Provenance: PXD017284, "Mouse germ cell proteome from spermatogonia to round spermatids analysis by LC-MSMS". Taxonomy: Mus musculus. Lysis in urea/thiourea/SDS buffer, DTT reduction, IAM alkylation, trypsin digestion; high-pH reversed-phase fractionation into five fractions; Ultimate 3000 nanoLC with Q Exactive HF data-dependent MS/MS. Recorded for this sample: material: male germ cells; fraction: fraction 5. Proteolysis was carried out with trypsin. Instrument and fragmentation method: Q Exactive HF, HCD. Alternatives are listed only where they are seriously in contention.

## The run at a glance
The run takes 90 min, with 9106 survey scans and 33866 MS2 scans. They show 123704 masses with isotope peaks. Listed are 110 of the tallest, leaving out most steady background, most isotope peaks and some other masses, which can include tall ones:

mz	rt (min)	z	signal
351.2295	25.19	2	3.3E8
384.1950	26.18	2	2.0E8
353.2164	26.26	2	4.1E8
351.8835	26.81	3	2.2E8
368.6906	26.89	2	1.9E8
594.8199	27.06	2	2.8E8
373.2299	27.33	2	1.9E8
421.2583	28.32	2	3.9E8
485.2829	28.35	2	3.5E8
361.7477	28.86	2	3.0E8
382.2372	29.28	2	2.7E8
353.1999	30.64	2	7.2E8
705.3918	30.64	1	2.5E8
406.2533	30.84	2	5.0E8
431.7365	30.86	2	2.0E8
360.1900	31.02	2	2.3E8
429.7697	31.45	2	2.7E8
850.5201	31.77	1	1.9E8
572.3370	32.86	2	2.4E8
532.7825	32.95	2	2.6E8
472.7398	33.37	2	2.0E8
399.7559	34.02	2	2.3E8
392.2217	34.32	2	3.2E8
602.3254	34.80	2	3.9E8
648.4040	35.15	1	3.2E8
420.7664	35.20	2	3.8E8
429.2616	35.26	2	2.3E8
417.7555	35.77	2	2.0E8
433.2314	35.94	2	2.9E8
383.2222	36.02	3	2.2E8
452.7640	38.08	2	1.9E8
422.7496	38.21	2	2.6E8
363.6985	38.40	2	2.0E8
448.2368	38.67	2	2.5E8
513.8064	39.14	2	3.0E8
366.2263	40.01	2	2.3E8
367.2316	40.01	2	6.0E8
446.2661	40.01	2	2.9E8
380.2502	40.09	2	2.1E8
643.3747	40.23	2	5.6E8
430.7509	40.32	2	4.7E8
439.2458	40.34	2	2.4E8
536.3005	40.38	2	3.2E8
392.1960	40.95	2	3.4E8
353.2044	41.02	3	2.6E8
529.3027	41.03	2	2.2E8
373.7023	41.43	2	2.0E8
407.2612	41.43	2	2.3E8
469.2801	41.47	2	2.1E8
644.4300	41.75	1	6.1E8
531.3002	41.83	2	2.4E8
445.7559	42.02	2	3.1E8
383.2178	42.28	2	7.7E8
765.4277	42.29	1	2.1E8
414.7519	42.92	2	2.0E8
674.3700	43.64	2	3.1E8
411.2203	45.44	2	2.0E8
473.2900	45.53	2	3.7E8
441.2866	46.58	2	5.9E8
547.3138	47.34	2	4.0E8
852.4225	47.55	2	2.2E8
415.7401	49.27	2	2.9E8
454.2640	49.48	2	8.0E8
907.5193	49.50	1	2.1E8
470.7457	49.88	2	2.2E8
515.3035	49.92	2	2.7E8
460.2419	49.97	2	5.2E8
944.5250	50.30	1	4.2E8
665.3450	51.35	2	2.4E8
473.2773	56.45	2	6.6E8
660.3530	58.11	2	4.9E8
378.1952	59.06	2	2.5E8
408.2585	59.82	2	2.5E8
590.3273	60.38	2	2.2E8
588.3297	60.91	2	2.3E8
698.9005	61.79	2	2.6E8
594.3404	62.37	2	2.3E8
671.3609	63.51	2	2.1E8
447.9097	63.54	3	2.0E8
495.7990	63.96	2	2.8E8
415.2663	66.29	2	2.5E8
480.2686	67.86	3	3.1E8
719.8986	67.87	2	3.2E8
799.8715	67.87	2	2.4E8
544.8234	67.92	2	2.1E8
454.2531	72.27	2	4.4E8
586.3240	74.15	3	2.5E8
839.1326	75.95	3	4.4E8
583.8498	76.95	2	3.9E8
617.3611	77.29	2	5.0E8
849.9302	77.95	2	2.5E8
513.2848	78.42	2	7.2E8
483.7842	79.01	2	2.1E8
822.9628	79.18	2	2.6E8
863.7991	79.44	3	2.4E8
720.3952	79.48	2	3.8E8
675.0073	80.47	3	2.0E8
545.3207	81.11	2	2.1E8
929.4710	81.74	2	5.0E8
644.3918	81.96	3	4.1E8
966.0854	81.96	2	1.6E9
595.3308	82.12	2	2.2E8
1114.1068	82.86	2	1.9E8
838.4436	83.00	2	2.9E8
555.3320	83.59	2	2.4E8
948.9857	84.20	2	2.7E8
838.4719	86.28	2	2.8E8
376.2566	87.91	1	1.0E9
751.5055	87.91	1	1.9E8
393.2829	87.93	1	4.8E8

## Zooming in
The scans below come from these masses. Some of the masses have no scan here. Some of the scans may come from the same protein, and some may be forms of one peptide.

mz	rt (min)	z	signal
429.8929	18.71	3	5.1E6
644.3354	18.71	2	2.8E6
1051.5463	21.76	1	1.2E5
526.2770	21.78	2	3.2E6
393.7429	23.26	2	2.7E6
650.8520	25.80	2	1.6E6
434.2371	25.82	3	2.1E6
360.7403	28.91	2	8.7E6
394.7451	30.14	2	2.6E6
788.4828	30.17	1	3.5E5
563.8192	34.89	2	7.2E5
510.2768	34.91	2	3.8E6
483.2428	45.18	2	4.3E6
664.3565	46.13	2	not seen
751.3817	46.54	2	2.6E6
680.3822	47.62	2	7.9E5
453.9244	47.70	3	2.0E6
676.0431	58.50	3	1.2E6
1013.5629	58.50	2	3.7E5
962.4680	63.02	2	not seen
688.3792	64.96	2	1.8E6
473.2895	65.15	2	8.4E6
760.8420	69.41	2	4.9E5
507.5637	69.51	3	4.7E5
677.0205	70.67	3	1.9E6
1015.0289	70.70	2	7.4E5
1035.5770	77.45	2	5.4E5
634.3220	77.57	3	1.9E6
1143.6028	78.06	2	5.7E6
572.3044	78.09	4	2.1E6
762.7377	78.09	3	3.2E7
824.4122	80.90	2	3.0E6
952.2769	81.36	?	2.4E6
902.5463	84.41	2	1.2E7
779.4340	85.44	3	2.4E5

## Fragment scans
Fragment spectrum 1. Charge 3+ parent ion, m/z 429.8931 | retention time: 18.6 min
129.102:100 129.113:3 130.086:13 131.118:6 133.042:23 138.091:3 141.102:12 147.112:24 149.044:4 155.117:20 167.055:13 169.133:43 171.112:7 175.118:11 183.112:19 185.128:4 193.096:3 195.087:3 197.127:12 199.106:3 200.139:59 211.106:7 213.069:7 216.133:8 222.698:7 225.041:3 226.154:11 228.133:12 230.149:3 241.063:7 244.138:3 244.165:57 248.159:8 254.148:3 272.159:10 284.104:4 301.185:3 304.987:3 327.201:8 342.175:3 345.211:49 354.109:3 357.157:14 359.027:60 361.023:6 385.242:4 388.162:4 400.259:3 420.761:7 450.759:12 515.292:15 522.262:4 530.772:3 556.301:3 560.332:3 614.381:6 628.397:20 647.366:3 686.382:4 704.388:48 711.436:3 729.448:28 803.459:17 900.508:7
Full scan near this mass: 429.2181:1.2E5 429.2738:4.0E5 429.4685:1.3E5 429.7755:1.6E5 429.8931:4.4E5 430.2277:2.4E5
Sequences that fit:
#1 NLC(cam)PVGSSKPTK (0.99)
Fragment matches: 129.102 y1-H2O, 200.139 a2, 345.211 y3, 704.388 y7, 147.112 y1, 133.042 imm. C(cam), 803.459 y8, 357.157 int. C(cam)PV, 130.086 y1-NH3, 450.759 y9^2, 228.133 b2, 272.159 y5-NH3^2, 248.159 y2, 327.201 y3-H2O, 900.508 y9, 211.106 b2-NH3, 522.262 y10-NH3^2, 686.382 y7-H2O, 388.162 b3, 254.148 int. PVG, 530.772 y10^2, 560.332 y5, 230.149 y2-H2O, 556.301 int. PVGSSK, 647.366 y6

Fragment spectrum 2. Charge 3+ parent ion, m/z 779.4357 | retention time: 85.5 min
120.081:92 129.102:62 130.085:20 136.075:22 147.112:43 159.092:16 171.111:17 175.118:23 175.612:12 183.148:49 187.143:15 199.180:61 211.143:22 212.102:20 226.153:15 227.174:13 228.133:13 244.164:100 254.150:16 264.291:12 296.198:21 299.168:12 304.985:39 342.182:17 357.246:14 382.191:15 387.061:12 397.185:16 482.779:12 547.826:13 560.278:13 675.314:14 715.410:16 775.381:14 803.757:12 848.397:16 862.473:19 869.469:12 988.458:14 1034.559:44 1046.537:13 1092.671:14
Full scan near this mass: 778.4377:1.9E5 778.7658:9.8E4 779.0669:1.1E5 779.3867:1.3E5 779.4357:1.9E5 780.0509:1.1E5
Sequences that fit: unknown

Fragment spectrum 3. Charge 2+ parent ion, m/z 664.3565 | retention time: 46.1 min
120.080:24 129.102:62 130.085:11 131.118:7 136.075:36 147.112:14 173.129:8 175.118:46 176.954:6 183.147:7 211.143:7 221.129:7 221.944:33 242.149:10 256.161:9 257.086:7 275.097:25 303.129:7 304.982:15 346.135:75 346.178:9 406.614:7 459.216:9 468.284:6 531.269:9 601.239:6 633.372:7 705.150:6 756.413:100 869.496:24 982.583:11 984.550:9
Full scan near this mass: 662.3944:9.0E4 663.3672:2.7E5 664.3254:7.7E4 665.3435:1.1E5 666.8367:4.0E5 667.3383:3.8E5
Sequences that fit:
#1 (carb)-SSGALLPKPQMR (0.85)
#2 other (0.15)
Fragment matches: 756.413 y6, 346.135 b4, 175.118 y1, 275.097 b3, 869.496 y7, 982.583 y8, 242.149 int. GAL, 459.216 b5, 531.269 y4, 257.086 b3-H2O, 183.147 int. LP-CO, 211.143 int. LP

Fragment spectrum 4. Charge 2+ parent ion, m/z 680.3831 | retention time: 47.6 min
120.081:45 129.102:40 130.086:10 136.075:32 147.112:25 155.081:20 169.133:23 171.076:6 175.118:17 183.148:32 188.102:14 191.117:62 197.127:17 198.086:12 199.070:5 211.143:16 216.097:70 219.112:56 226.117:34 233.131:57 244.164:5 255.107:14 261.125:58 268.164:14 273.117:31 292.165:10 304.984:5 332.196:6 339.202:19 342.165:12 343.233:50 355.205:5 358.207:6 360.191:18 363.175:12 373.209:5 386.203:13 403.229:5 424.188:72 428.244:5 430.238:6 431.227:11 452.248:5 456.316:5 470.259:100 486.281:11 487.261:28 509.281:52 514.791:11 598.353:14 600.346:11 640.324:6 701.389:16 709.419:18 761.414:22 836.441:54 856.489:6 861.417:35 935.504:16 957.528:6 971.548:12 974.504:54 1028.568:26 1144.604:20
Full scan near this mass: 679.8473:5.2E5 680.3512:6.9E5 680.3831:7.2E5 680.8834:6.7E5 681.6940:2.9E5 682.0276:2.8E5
Sequences that fit:
#1 AFIGPIYKPPEK (0.99)
Fragment matches: 470.259 y4, 191.117 a2, 219.112 b2, 120.081 imm. F, 129.102 y1-H2O, 136.075 imm. Y, 1028.568 y9, 147.112 y1, 761.414 y6, 268.164 int. IGP, 598.353 y5, 971.548 y8, 431.227 int. GPIY, 514.791 y9^2, 130.086 y1-NH3, 856.489 y7-H2O, 332.196 b3, 452.248 y4-H2O, 373.209 y3
Further peaks fit a co-eluting peptide: NTGIIC(cam)TIGPASR (2+, m/z 680.35): 175.118 y1, 216.097 b2, 273.117 b3, 386.203 b4, 430.238 y4, 487.261 y5, 600.346 y6, 701.389 y7, 861.417 y8, 974.504 y9, 1144.604 y11

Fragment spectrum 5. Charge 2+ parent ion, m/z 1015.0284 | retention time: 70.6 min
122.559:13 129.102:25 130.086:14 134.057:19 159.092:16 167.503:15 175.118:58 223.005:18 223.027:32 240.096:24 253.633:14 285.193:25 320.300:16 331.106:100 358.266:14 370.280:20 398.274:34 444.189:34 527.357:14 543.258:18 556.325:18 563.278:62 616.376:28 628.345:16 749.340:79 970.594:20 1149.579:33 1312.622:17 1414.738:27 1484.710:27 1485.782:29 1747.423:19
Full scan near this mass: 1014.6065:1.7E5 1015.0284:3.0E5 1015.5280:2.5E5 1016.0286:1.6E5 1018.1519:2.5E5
Sequences that fit:
#1 KGVIFATYSSLIGESQSGGK (0.90)
Fragment matches: 749.340 y8, 563.278 y6, 398.274 b4, 1149.579 y12, 616.376 b6, 1484.710 y15, 129.102 y1-H2O, 285.193 b3, 370.280 a4, 1312.622 y13, 130.086 y1-NH3

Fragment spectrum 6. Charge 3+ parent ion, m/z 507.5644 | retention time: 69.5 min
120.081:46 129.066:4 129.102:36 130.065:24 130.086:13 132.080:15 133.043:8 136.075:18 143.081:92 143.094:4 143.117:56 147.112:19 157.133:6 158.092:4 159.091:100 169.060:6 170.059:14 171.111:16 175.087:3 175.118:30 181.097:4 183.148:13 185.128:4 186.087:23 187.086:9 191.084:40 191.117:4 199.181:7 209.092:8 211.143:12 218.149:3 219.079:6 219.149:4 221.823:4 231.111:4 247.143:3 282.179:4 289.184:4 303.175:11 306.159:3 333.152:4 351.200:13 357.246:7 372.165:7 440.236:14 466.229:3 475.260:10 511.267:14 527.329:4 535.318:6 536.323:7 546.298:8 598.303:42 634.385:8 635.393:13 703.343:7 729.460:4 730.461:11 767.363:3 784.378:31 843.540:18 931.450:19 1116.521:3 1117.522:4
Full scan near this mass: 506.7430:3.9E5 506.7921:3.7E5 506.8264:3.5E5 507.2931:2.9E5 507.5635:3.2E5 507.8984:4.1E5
Sequences that fit:
#1 SMWGQFWSAHQR (0.99)
Fragment matches: 159.091 imm. W, 120.081 imm. F, 598.303 y5, 191.084 a2, 784.378 y6, 175.118 y1, 931.450 y7, 511.267 y4, 440.236 y3, 303.175 y2, 372.165 int. WGQ, 219.079 b2, 333.152 int. GQF, 158.092 y1-NH3, 1117.522 y9 13C, 466.229 y7^2, 767.363 y6-NH3, 1116.521 y9

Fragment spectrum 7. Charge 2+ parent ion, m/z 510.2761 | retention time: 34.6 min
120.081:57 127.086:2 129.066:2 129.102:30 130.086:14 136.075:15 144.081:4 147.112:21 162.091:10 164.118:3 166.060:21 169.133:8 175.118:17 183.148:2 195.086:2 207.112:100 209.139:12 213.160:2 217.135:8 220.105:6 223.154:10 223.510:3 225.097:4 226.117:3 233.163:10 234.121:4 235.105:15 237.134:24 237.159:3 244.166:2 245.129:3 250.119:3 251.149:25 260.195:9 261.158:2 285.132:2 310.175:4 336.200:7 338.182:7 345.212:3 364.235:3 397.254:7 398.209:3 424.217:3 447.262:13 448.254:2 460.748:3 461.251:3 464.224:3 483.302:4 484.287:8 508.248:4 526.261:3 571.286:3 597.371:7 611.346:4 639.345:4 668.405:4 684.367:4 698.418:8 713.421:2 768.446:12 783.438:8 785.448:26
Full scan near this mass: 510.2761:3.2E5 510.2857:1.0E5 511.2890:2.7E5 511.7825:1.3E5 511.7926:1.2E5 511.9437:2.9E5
Sequences that fit:
#1 SFSTLSHLK (0.99)
Fragment matches: 207.112 a2, 120.081 imm. F, 129.102 y1-H2O, 785.448 y7, 251.149 int. HL, 147.112 y1, 235.105 b2, 130.086 y1-NH3, 223.154 int. HL-CO, 260.195 y2, 484.287 y4, 698.418 y6, 338.182 int. LSH, 597.371 y5, 397.254 y3, 225.097 int. SH

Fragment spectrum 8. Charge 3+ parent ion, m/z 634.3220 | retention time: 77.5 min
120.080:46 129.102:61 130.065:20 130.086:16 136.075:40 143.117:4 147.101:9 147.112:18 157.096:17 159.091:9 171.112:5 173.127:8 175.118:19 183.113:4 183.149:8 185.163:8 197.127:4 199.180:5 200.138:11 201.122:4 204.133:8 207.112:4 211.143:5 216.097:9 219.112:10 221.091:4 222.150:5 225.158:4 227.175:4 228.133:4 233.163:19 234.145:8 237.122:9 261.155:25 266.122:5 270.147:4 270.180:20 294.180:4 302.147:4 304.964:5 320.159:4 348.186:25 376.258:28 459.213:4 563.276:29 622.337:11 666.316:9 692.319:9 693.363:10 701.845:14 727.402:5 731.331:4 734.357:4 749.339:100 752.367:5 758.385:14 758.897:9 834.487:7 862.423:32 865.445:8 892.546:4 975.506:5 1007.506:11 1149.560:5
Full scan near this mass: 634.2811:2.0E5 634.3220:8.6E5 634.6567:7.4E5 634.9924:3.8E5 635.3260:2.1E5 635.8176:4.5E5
Relative to scan 5, the neutral mass is about 128.10 Da lighter. Shared peaks include scan 5's y6, y8 and y12. Moved by the same mass: that scan's b3 to 157.096 (b2 here), b4 to 270.180 (b3 here).
Sequences that fit:
#1 GVIFATYSSLIGESQSGGK (0.99)
Fragment matches: 749.339 y8, 129.102 a2, 120.080 imm. F, 136.075 imm. Y, 862.423 y9, 563.276 y6, 261.155 y3, 348.186 y4, 270.180 b3, 147.112 y1, 157.096 b2, 130.086 y1-NH3, 219.112 int. FA, 692.319 y7, 216.097 int. SQ, 173.127 int. SL-CO, 204.133 y2, 1149.560 y12, 199.180 int. LI-CO, 975.506 y10, 171.112 int. IG, 183.113 int. SL-H2O, 201.122 int. SL, 302.147 int. FAT-H2O, 143.117 int. IG-CO, 459.213 y5-NH3, 320.159 int. FAT, 731.331 y8-H2O, 227.175 int. LI

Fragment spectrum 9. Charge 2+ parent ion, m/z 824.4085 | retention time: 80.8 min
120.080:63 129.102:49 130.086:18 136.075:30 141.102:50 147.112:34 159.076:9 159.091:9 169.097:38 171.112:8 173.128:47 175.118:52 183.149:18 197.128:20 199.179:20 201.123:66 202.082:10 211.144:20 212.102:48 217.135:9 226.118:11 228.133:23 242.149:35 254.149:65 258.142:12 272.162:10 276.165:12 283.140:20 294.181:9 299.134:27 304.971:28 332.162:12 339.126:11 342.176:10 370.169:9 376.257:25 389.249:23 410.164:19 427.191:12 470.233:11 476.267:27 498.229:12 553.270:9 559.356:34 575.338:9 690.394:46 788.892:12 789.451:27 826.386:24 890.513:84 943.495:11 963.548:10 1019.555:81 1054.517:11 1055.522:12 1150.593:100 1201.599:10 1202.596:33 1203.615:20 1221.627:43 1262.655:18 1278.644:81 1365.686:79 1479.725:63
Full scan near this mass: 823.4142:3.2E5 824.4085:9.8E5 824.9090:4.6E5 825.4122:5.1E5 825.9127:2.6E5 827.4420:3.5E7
Sequences that fit:
#1 APNSGAMETVMGLITR (0.99)
Fragment matches: 1150.593 y10, 890.513 y8, 1019.555 y9, 1278.644 y12, 1365.686 y13, 201.123 int. TV, 1479.725 y14, 175.118 y1, 141.102 a2, 212.102 int. PN, 173.128 int. TV-CO, 690.394 y6, 1221.627 y11, 169.097 b2, 559.356 y5, 299.134 int. PNS, 389.249 y3, 283.140 b3, 1203.615 y11-H2O, 410.164 b5-NH3, 332.162 int. TVM, 788.892 y15^2, 276.165 y2, 498.229 b6, 427.191 b5, 470.233 a6, 342.176 a4, 202.082 int. NS, 370.169 b4, 171.112 int. GL

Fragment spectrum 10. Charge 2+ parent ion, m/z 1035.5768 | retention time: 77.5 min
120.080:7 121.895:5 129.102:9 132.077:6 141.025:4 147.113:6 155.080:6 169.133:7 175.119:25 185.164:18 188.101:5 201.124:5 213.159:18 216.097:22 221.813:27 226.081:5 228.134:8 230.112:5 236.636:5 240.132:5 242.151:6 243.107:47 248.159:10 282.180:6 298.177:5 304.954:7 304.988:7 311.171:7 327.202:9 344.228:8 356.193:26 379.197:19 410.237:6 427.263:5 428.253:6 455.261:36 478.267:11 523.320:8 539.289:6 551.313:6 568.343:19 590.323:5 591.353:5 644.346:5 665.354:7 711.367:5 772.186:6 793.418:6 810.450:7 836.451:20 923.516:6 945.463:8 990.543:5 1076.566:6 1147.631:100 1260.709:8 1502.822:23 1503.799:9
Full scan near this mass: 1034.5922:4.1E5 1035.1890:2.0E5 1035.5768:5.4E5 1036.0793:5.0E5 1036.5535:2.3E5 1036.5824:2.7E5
Sequences that fit:
#1 VLNQINQLPTLGSTIVMTK (0.99)
Fragment matches: 1147.631 y11, 243.107 int. NQ, 455.261 b4, 356.193 int. LNQ, 1502.822 y14, 836.451 y8, 568.343 b5, 379.197 y3, 185.164 a2, 213.159 b2, 478.267 y4, 248.159 y2, 129.102 y1-H2O, 327.202 b3, 1260.709 y12, 228.134 int. LN, 810.450 b7, 665.354 b6-NH3, 793.418 b7-NH3, 551.313 b5-NH3, 242.151 int. QI, 923.516 b8, 147.113 y1, 591.353 y5, 427.263 a4

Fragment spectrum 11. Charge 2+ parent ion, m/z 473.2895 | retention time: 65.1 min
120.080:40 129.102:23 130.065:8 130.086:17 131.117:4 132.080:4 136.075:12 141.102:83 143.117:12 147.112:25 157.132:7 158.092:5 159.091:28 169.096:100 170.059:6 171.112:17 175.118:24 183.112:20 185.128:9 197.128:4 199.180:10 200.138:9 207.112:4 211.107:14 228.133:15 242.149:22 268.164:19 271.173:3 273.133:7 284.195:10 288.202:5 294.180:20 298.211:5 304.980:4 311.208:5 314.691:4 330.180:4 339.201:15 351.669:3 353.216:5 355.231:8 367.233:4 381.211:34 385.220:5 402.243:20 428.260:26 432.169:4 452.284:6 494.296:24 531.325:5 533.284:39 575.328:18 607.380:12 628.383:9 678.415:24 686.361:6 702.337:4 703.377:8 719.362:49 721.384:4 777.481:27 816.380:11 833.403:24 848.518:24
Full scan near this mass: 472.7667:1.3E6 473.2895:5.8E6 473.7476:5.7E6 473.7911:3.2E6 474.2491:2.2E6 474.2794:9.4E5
Sequences that fit: none found

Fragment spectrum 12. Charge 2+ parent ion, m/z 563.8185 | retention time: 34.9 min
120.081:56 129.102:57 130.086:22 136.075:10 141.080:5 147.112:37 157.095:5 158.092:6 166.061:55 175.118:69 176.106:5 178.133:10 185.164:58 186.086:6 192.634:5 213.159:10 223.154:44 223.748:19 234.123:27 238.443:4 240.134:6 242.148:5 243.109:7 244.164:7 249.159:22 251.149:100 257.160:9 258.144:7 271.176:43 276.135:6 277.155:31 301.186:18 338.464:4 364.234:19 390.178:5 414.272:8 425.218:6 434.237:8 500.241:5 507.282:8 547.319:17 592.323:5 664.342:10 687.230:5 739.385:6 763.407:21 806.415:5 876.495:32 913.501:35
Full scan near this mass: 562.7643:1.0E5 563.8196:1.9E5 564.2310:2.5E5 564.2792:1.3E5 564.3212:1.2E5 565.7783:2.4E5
Sequences that fit:
#1 IHLVNQFQK (0.95)
Fragment matches: 251.149 b2, 129.102 y1-H2O, 120.081 imm. F, 223.154 a2, 147.112 y1, 876.495 y7, 130.086 y1-NH3, 763.407 y6, 364.234 b3, 664.342 y5, 257.160 y2-H2O, 507.282 y8^2, 258.144 y2-NH3, 390.178 int. NQF

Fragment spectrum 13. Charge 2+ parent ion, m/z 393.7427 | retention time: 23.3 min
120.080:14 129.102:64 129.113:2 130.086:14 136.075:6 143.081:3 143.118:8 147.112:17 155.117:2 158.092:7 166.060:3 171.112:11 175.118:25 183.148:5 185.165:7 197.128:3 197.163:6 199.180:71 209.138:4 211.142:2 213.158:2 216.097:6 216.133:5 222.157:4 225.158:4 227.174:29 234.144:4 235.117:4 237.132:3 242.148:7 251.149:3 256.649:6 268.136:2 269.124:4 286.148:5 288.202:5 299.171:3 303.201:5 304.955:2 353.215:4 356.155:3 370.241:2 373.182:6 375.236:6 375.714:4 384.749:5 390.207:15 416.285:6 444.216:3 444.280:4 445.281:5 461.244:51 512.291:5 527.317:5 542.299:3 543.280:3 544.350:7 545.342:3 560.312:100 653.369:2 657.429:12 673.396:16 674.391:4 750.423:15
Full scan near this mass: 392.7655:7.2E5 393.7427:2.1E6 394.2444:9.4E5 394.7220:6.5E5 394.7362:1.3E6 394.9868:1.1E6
Sequences that fit:
#1 ILLGQSR (0.40)
#2 other (0.60)
Fragment matches: 560.312 y5, 199.180 a2, 227.174 b2, 175.118 y1, 673.396 y6, 390.207 y3, 171.112 int. LG, 143.118 int. LG-CO, 158.092 y1-NH3, 216.097 int. QS, 373.182 y3-NH3, 542.299 y5-H2O, 299.171 int. LGQ, 543.280 y5-NH3, 129.113 imm. R

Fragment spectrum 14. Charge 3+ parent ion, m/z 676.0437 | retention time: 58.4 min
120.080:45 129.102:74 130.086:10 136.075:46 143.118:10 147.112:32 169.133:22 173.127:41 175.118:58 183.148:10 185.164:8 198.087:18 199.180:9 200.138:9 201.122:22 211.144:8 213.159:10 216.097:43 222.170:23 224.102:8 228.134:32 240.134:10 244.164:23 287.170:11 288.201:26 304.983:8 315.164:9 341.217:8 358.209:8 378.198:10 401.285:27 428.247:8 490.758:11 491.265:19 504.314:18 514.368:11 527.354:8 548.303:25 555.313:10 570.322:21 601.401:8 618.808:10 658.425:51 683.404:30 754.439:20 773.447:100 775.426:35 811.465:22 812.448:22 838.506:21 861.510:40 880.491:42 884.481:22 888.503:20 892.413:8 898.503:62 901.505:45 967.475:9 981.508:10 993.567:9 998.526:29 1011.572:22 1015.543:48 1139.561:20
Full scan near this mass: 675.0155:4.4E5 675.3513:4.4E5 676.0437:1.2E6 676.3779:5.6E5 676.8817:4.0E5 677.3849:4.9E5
Sequences that fit:
#1 KPGSTVIAGSINQN(deam)GSLLIR (0.99)
Fragment matches: 773.447 y7, 175.118 y1, 658.425 y6, 1015.543 y9, 901.505 y8, 216.097 int. AGS, 880.491 b10-H2O, 173.127 int. TV-CO, 228.134 int. IN, 683.404 b7, 998.526 y9-NH3, 401.285 y3, 288.201 y2, 1011.572 b11, 201.122 int. TV, 884.481 y8-NH3, 811.465 b9, 570.322 b6, 754.439 b8, 198.087 int. AGS-H2O, 514.368 y4, 213.159 int. VI, 555.313 int. PGSTVI, 315.164 int. SIN, 993.567 b11-H2O, 200.138 int. IN-CO, 601.401 y5, 341.217 int. VIAG, 185.164 int. VI-CO

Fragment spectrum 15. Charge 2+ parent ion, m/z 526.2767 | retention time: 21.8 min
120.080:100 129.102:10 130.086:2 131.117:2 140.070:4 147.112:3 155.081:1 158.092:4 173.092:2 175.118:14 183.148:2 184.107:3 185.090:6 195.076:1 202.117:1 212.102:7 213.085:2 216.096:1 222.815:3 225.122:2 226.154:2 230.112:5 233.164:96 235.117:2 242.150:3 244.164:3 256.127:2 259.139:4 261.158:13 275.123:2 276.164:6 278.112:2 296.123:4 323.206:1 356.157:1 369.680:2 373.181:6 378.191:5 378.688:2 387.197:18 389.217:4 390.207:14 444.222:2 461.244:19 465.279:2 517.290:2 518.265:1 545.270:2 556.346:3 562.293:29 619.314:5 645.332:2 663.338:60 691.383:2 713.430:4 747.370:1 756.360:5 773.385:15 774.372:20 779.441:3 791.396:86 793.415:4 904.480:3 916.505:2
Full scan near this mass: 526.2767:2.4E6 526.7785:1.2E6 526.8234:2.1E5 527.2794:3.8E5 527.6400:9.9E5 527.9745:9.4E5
Sequences that fit:
#1 FIQTTANTR (0.99)
Fragment matches: 120.080 imm. F, 233.164 a2, 791.396 y7, 663.338 y6, 562.293 y5, 774.372 y7-NH3, 461.244 y4, 387.197 y7-H2O^2, 773.385 y7-H2O, 175.118 y1, 390.207 y3, 261.158 b2, 212.102 int. QT-H2O, 373.181 y3-NH3, 276.164 y2, 230.112 int. QT, 389.217 b3, 259.139 y2-NH3, 158.092 y1-NH3, 904.480 y8, 242.150 int. IQ, 444.222 y4-NH3, 545.270 y5-NH3, 173.092 int. TA, 216.096 int. NT, 202.117 int. QT-CO, 155.081 int. TA-H2O

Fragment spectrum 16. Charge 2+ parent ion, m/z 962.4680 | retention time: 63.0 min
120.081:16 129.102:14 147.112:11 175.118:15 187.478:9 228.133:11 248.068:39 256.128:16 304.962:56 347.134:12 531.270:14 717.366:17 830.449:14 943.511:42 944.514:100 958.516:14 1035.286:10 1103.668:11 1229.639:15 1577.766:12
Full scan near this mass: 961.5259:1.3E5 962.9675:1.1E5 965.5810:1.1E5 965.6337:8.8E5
Sequences that fit:
#1 SC(cam)VYGQTAVQLSVGPMAR (0.90)
Fragment matches: 248.068 b2, 717.366 y7, 1229.639 y12, 175.118 y1, 531.270 y5, 958.516 y9, 830.449 y8, 347.134 b3

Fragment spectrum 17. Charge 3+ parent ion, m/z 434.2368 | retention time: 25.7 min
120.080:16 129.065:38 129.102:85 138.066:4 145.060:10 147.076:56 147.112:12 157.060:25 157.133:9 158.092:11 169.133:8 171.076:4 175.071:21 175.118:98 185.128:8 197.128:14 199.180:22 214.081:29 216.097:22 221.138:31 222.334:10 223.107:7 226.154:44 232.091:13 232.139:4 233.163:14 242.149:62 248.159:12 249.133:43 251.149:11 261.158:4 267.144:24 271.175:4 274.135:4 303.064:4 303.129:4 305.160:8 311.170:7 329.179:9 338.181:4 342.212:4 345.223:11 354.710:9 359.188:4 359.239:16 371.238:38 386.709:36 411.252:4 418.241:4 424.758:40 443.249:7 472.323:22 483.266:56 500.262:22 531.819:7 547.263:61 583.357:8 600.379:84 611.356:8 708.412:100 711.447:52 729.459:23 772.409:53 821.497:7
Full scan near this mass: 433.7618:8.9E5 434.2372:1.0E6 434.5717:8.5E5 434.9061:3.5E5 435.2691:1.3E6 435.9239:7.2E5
Sequences that fit:
#1 SSGALLPKPQM(ox)R (0.99)
Fragment matches: 708.412 y6-CH4SO, 175.118 y1, 242.149 int. GAL, 547.263 y4, 483.266 y4-CH4SO, 147.076 a2, 772.409 y6, 386.709 y6^2, 214.081 b3-H2O, 157.060 b2-H2O, 216.097 int. SGA, 175.071 b2, 232.091 b3, 158.092 y1-NH3, 329.179 int. SGAL, 354.710 y6-CH4SO^2, 611.356 y5-CH4SO, 821.497 y7-CH4SO, 443.249 y7^2, 338.181 y5^2, 411.252 y7-CH4SO^2, 303.129 b4, 274.135 y4^2

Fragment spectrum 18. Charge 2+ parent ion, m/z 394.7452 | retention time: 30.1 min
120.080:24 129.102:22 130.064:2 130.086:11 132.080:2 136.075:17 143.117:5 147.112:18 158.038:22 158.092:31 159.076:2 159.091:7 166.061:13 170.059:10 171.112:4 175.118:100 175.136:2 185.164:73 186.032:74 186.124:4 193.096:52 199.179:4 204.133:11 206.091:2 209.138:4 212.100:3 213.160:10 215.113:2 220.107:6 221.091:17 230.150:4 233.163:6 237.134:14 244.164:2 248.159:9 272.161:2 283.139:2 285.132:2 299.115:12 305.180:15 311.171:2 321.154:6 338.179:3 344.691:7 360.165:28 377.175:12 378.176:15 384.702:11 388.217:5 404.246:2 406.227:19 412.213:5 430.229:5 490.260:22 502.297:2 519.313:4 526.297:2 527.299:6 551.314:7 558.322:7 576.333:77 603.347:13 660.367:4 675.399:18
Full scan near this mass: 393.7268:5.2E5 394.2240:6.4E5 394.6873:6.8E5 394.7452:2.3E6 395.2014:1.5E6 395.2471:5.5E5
Sequences that fit:
#1 LVGLTGTK (0.99)
Fragment matches: 576.333 y6, 185.164 a2, 129.102 y1-H2O, 406.227 y4, 675.399 y7, 147.112 y1, 305.180 y3, 130.086 y1-NH3, 213.160 b2, 248.159 y2, 558.322 y6-H2O, 388.217 y4-H2O, 230.150 y2-H2O, 519.313 y5, 272.161 int. GLT

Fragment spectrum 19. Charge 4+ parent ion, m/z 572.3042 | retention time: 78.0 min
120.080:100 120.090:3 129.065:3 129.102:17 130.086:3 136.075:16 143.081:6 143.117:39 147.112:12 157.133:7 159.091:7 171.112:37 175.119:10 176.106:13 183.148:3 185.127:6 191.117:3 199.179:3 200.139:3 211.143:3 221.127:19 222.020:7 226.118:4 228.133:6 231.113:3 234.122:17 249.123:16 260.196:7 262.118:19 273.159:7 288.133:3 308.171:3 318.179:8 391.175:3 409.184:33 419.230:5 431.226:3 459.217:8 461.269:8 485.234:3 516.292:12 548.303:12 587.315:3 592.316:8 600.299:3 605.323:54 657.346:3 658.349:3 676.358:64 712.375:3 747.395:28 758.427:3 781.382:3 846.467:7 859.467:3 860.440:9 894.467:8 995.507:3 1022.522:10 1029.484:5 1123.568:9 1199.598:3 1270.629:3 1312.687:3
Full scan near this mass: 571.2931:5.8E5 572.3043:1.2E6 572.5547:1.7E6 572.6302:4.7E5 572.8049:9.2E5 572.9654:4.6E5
Sequences that fit:
#1 VAFTGSTEVGHLIQVAAGSSNLK (0.99)
Fragment matches: 120.080 imm. F, 676.358 y7, 605.323 y6, 143.117 a2, 171.112 b2, 747.395 y8, 221.127 int. FT-CO, 129.102 y1-H2O, 249.123 int. FT, 548.303 y5, 147.112 y1, 461.269 y4, 318.179 b3, 846.467 y9, 260.196 y2, 228.133 int. QV, 143.081 int. AA, 419.230 b4, 130.086 y1-NH3, 1312.687 b13, 1199.598 b12, 600.299 b12^2, 308.171 int. GHL, 231.113 int. FT-H2O, 129.065 int. AG, 587.315 y6-H2O, 658.349 y7-H2O, 200.139 int. QV-CO

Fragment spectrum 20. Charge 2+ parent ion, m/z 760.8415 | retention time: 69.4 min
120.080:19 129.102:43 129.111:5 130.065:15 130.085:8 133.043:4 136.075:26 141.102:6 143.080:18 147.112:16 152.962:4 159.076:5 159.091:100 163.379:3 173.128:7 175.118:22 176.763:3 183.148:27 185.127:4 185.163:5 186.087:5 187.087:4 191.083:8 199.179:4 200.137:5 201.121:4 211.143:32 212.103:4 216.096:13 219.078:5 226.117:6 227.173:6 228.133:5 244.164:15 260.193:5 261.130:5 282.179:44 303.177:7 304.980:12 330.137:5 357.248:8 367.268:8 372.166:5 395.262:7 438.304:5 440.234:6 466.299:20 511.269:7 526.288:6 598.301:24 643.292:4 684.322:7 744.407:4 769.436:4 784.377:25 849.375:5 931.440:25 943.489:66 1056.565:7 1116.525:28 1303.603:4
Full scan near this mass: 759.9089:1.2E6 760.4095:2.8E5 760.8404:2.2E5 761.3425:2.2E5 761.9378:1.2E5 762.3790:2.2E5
The same neutral mass as scan 6, in a different charge state and at about the same time. Recurring here: scan 6's y1, y2, y3, y4, y5, y6, y7 and y9.
Sequences that fit:
#1 SMWGQFWSAHQR (0.99)
Fragment matches: 159.091 imm. W, 1116.525 y9, 931.440 y7, 784.377 y6, 598.301 y5, 175.118 y1, 120.080 imm. F, 191.083 a2, 303.177 y2, 511.269 y4, 440.234 y3, 372.166 int. WGQ, 219.078 b2, 129.111 imm. R, 643.292 y10-NH3^2

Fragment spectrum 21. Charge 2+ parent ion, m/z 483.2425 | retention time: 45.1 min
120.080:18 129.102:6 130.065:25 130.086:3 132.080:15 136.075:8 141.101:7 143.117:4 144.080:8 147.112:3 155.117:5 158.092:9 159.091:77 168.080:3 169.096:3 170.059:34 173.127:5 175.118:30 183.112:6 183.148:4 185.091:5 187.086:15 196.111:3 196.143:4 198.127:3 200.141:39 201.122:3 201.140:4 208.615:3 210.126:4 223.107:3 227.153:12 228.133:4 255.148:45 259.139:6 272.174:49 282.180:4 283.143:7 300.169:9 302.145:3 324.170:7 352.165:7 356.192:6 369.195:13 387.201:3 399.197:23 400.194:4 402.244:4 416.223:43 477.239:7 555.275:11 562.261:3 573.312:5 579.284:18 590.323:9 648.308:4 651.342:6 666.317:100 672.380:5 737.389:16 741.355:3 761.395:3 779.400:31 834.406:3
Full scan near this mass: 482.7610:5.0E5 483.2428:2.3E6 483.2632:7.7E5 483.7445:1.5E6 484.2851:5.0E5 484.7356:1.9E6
Sequences that fit:
#1 WLSYPSGR (0.99)
Fragment matches: 666.317 y6, 159.091 imm. W, 272.174 a2, 416.223 y4, 779.400 y7, 175.118 y1, 399.197 y4-NH3, 579.284 y5, 300.169 b2, 158.092 y1-NH3, 136.075 imm. Y, 183.112 int. LS-H2O, 173.127 int. LS-CO, 185.091 int. PS, 648.308 y6-H2O, 387.201 b3, 208.615 y4^2, 201.122 int. LS, 562.261 y5-NH3, 761.395 y7-H2O, 302.145 y3-NH3

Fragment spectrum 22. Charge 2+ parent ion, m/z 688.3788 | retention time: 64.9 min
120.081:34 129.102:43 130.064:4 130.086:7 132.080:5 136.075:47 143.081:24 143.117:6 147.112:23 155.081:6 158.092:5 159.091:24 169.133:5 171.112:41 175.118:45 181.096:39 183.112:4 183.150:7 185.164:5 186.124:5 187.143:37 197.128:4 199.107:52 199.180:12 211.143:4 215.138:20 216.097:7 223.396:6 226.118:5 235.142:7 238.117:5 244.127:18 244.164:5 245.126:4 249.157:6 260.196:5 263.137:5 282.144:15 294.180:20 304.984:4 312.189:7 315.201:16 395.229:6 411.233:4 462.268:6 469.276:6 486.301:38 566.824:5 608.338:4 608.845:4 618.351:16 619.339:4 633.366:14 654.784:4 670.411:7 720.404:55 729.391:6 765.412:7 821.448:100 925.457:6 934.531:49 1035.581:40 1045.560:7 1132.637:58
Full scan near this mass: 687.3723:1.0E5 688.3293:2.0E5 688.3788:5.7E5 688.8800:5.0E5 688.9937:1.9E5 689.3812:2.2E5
Sequences that fit:
#1 AATPTLTSFPTIR (0.99)
Fragment matches: 821.448 y7, 1132.637 y10, 720.404 y6, 199.107 int. TP, 934.531 y8, 175.118 y1, 171.112 int. TP-CO, 1035.581 y9, 181.096 int. TP-H2O, 486.301 y4, 187.143 int. TL-CO, 120.081 imm. F, 143.081 b2, 215.138 int. TL, 294.180 int. PTL-H2O, 244.127 b3, 633.366 y5, 312.189 int. PTL, 469.276 y4-NH3, 566.824 y10^2, 158.092 y1-NH3, 226.118 b3-H2O, 608.845 y11-H2O^2 13C, 245.126 int. FP, 411.233 y7^2, 197.128 int. TL-H2O, 608.338 y11-H2O^2

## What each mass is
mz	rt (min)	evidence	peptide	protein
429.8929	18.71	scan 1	NLC(cam)PVGSSKPTK	Sbno1
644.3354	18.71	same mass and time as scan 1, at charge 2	NLC(cam)PVGSSKPTK	Sbno1
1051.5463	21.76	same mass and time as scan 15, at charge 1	FIQTTANTR	Sbno1
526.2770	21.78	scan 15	FIQTTANTR	Sbno1
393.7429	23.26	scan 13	ILLGQSR (only a guess)	N4bp2l2, if the peptide is right
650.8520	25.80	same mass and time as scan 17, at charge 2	SSGALLPKPQM(ox)R	Cox6c
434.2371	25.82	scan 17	SSGALLPKPQM(ox)R	Cox6c
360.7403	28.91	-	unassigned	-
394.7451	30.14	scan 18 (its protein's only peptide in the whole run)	LVGLTGTK	Sco1 (rests on one peptide)
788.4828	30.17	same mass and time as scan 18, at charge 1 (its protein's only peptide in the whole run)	LVGLTGTK	Sco1 (rests on one peptide)
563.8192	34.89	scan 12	IHLVNQFQK	Zranb3
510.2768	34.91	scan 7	SFSTLSHLK	Zmym1
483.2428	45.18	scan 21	WLSYPSGR	Herc4
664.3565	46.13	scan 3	(carb)-SSGALLPKPQMR	Cox6c
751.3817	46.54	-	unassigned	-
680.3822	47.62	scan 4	AFIGPIYKPPEK	N4bp2l2
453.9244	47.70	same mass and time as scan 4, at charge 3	AFIGPIYKPPEK	N4bp2l2
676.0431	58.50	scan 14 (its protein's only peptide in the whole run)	KPGSTVIAGSINQN(deam)GSLLIR	Atp7a (rests on one peptide)
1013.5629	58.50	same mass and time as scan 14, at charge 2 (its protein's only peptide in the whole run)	KPGSTVIAGSINQN(deam)GSLLIR	Atp7a (rests on one peptide)
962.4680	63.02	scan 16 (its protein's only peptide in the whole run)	SC(cam)VYGQTAVQLSVGPMAR	Faah (rests on one peptide)
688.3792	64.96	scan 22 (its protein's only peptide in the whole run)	AATPTLTSFPTIR	Ccdc71l (rests on one peptide)
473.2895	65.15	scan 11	unassigned	-
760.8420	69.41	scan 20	SMWGQFWSAHQR	Sbno1
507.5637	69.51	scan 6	SMWGQFWSAHQR	Sbno1
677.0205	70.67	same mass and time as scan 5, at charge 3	KGVIFATYSSLIGESQSGGK	Sbno1
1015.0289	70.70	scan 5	KGVIFATYSSLIGESQSGGK	Sbno1
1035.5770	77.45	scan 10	VLNQINQLPTLGSTIVMTK	Sbno1
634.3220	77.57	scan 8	GVIFATYSSLIGESQSGGK	Sbno1
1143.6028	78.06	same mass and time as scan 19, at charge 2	VAFTGSTEVGHLIQVAAGSSNLK	Aldh2
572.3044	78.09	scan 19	VAFTGSTEVGHLIQVAAGSSNLK	Aldh2
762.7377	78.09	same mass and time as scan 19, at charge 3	VAFTGSTEVGHLIQVAAGSSNLK	Aldh2
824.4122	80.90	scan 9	APNSGAMETVMGLITR	Zranb3
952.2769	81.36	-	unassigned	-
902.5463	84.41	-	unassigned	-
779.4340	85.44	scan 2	unassigned	-

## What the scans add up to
- Scans 1, 5, 6, 8, 10, 15 and 20: 6 peptides of Protein strawberry notch homolog 1 (Sbno1, Q689Z5). These scans cover residues 87-105, 121-129, 392-411, 441-452 and 586-597 of its 1390 residues.
- Scans 9 and 12: 2 peptides of DNA annealing helicase and endonuclease ZRANB3 (Zranb3, Q6NZP1). These scans cover residues 298-313 and 378-386 of its 1069 residues.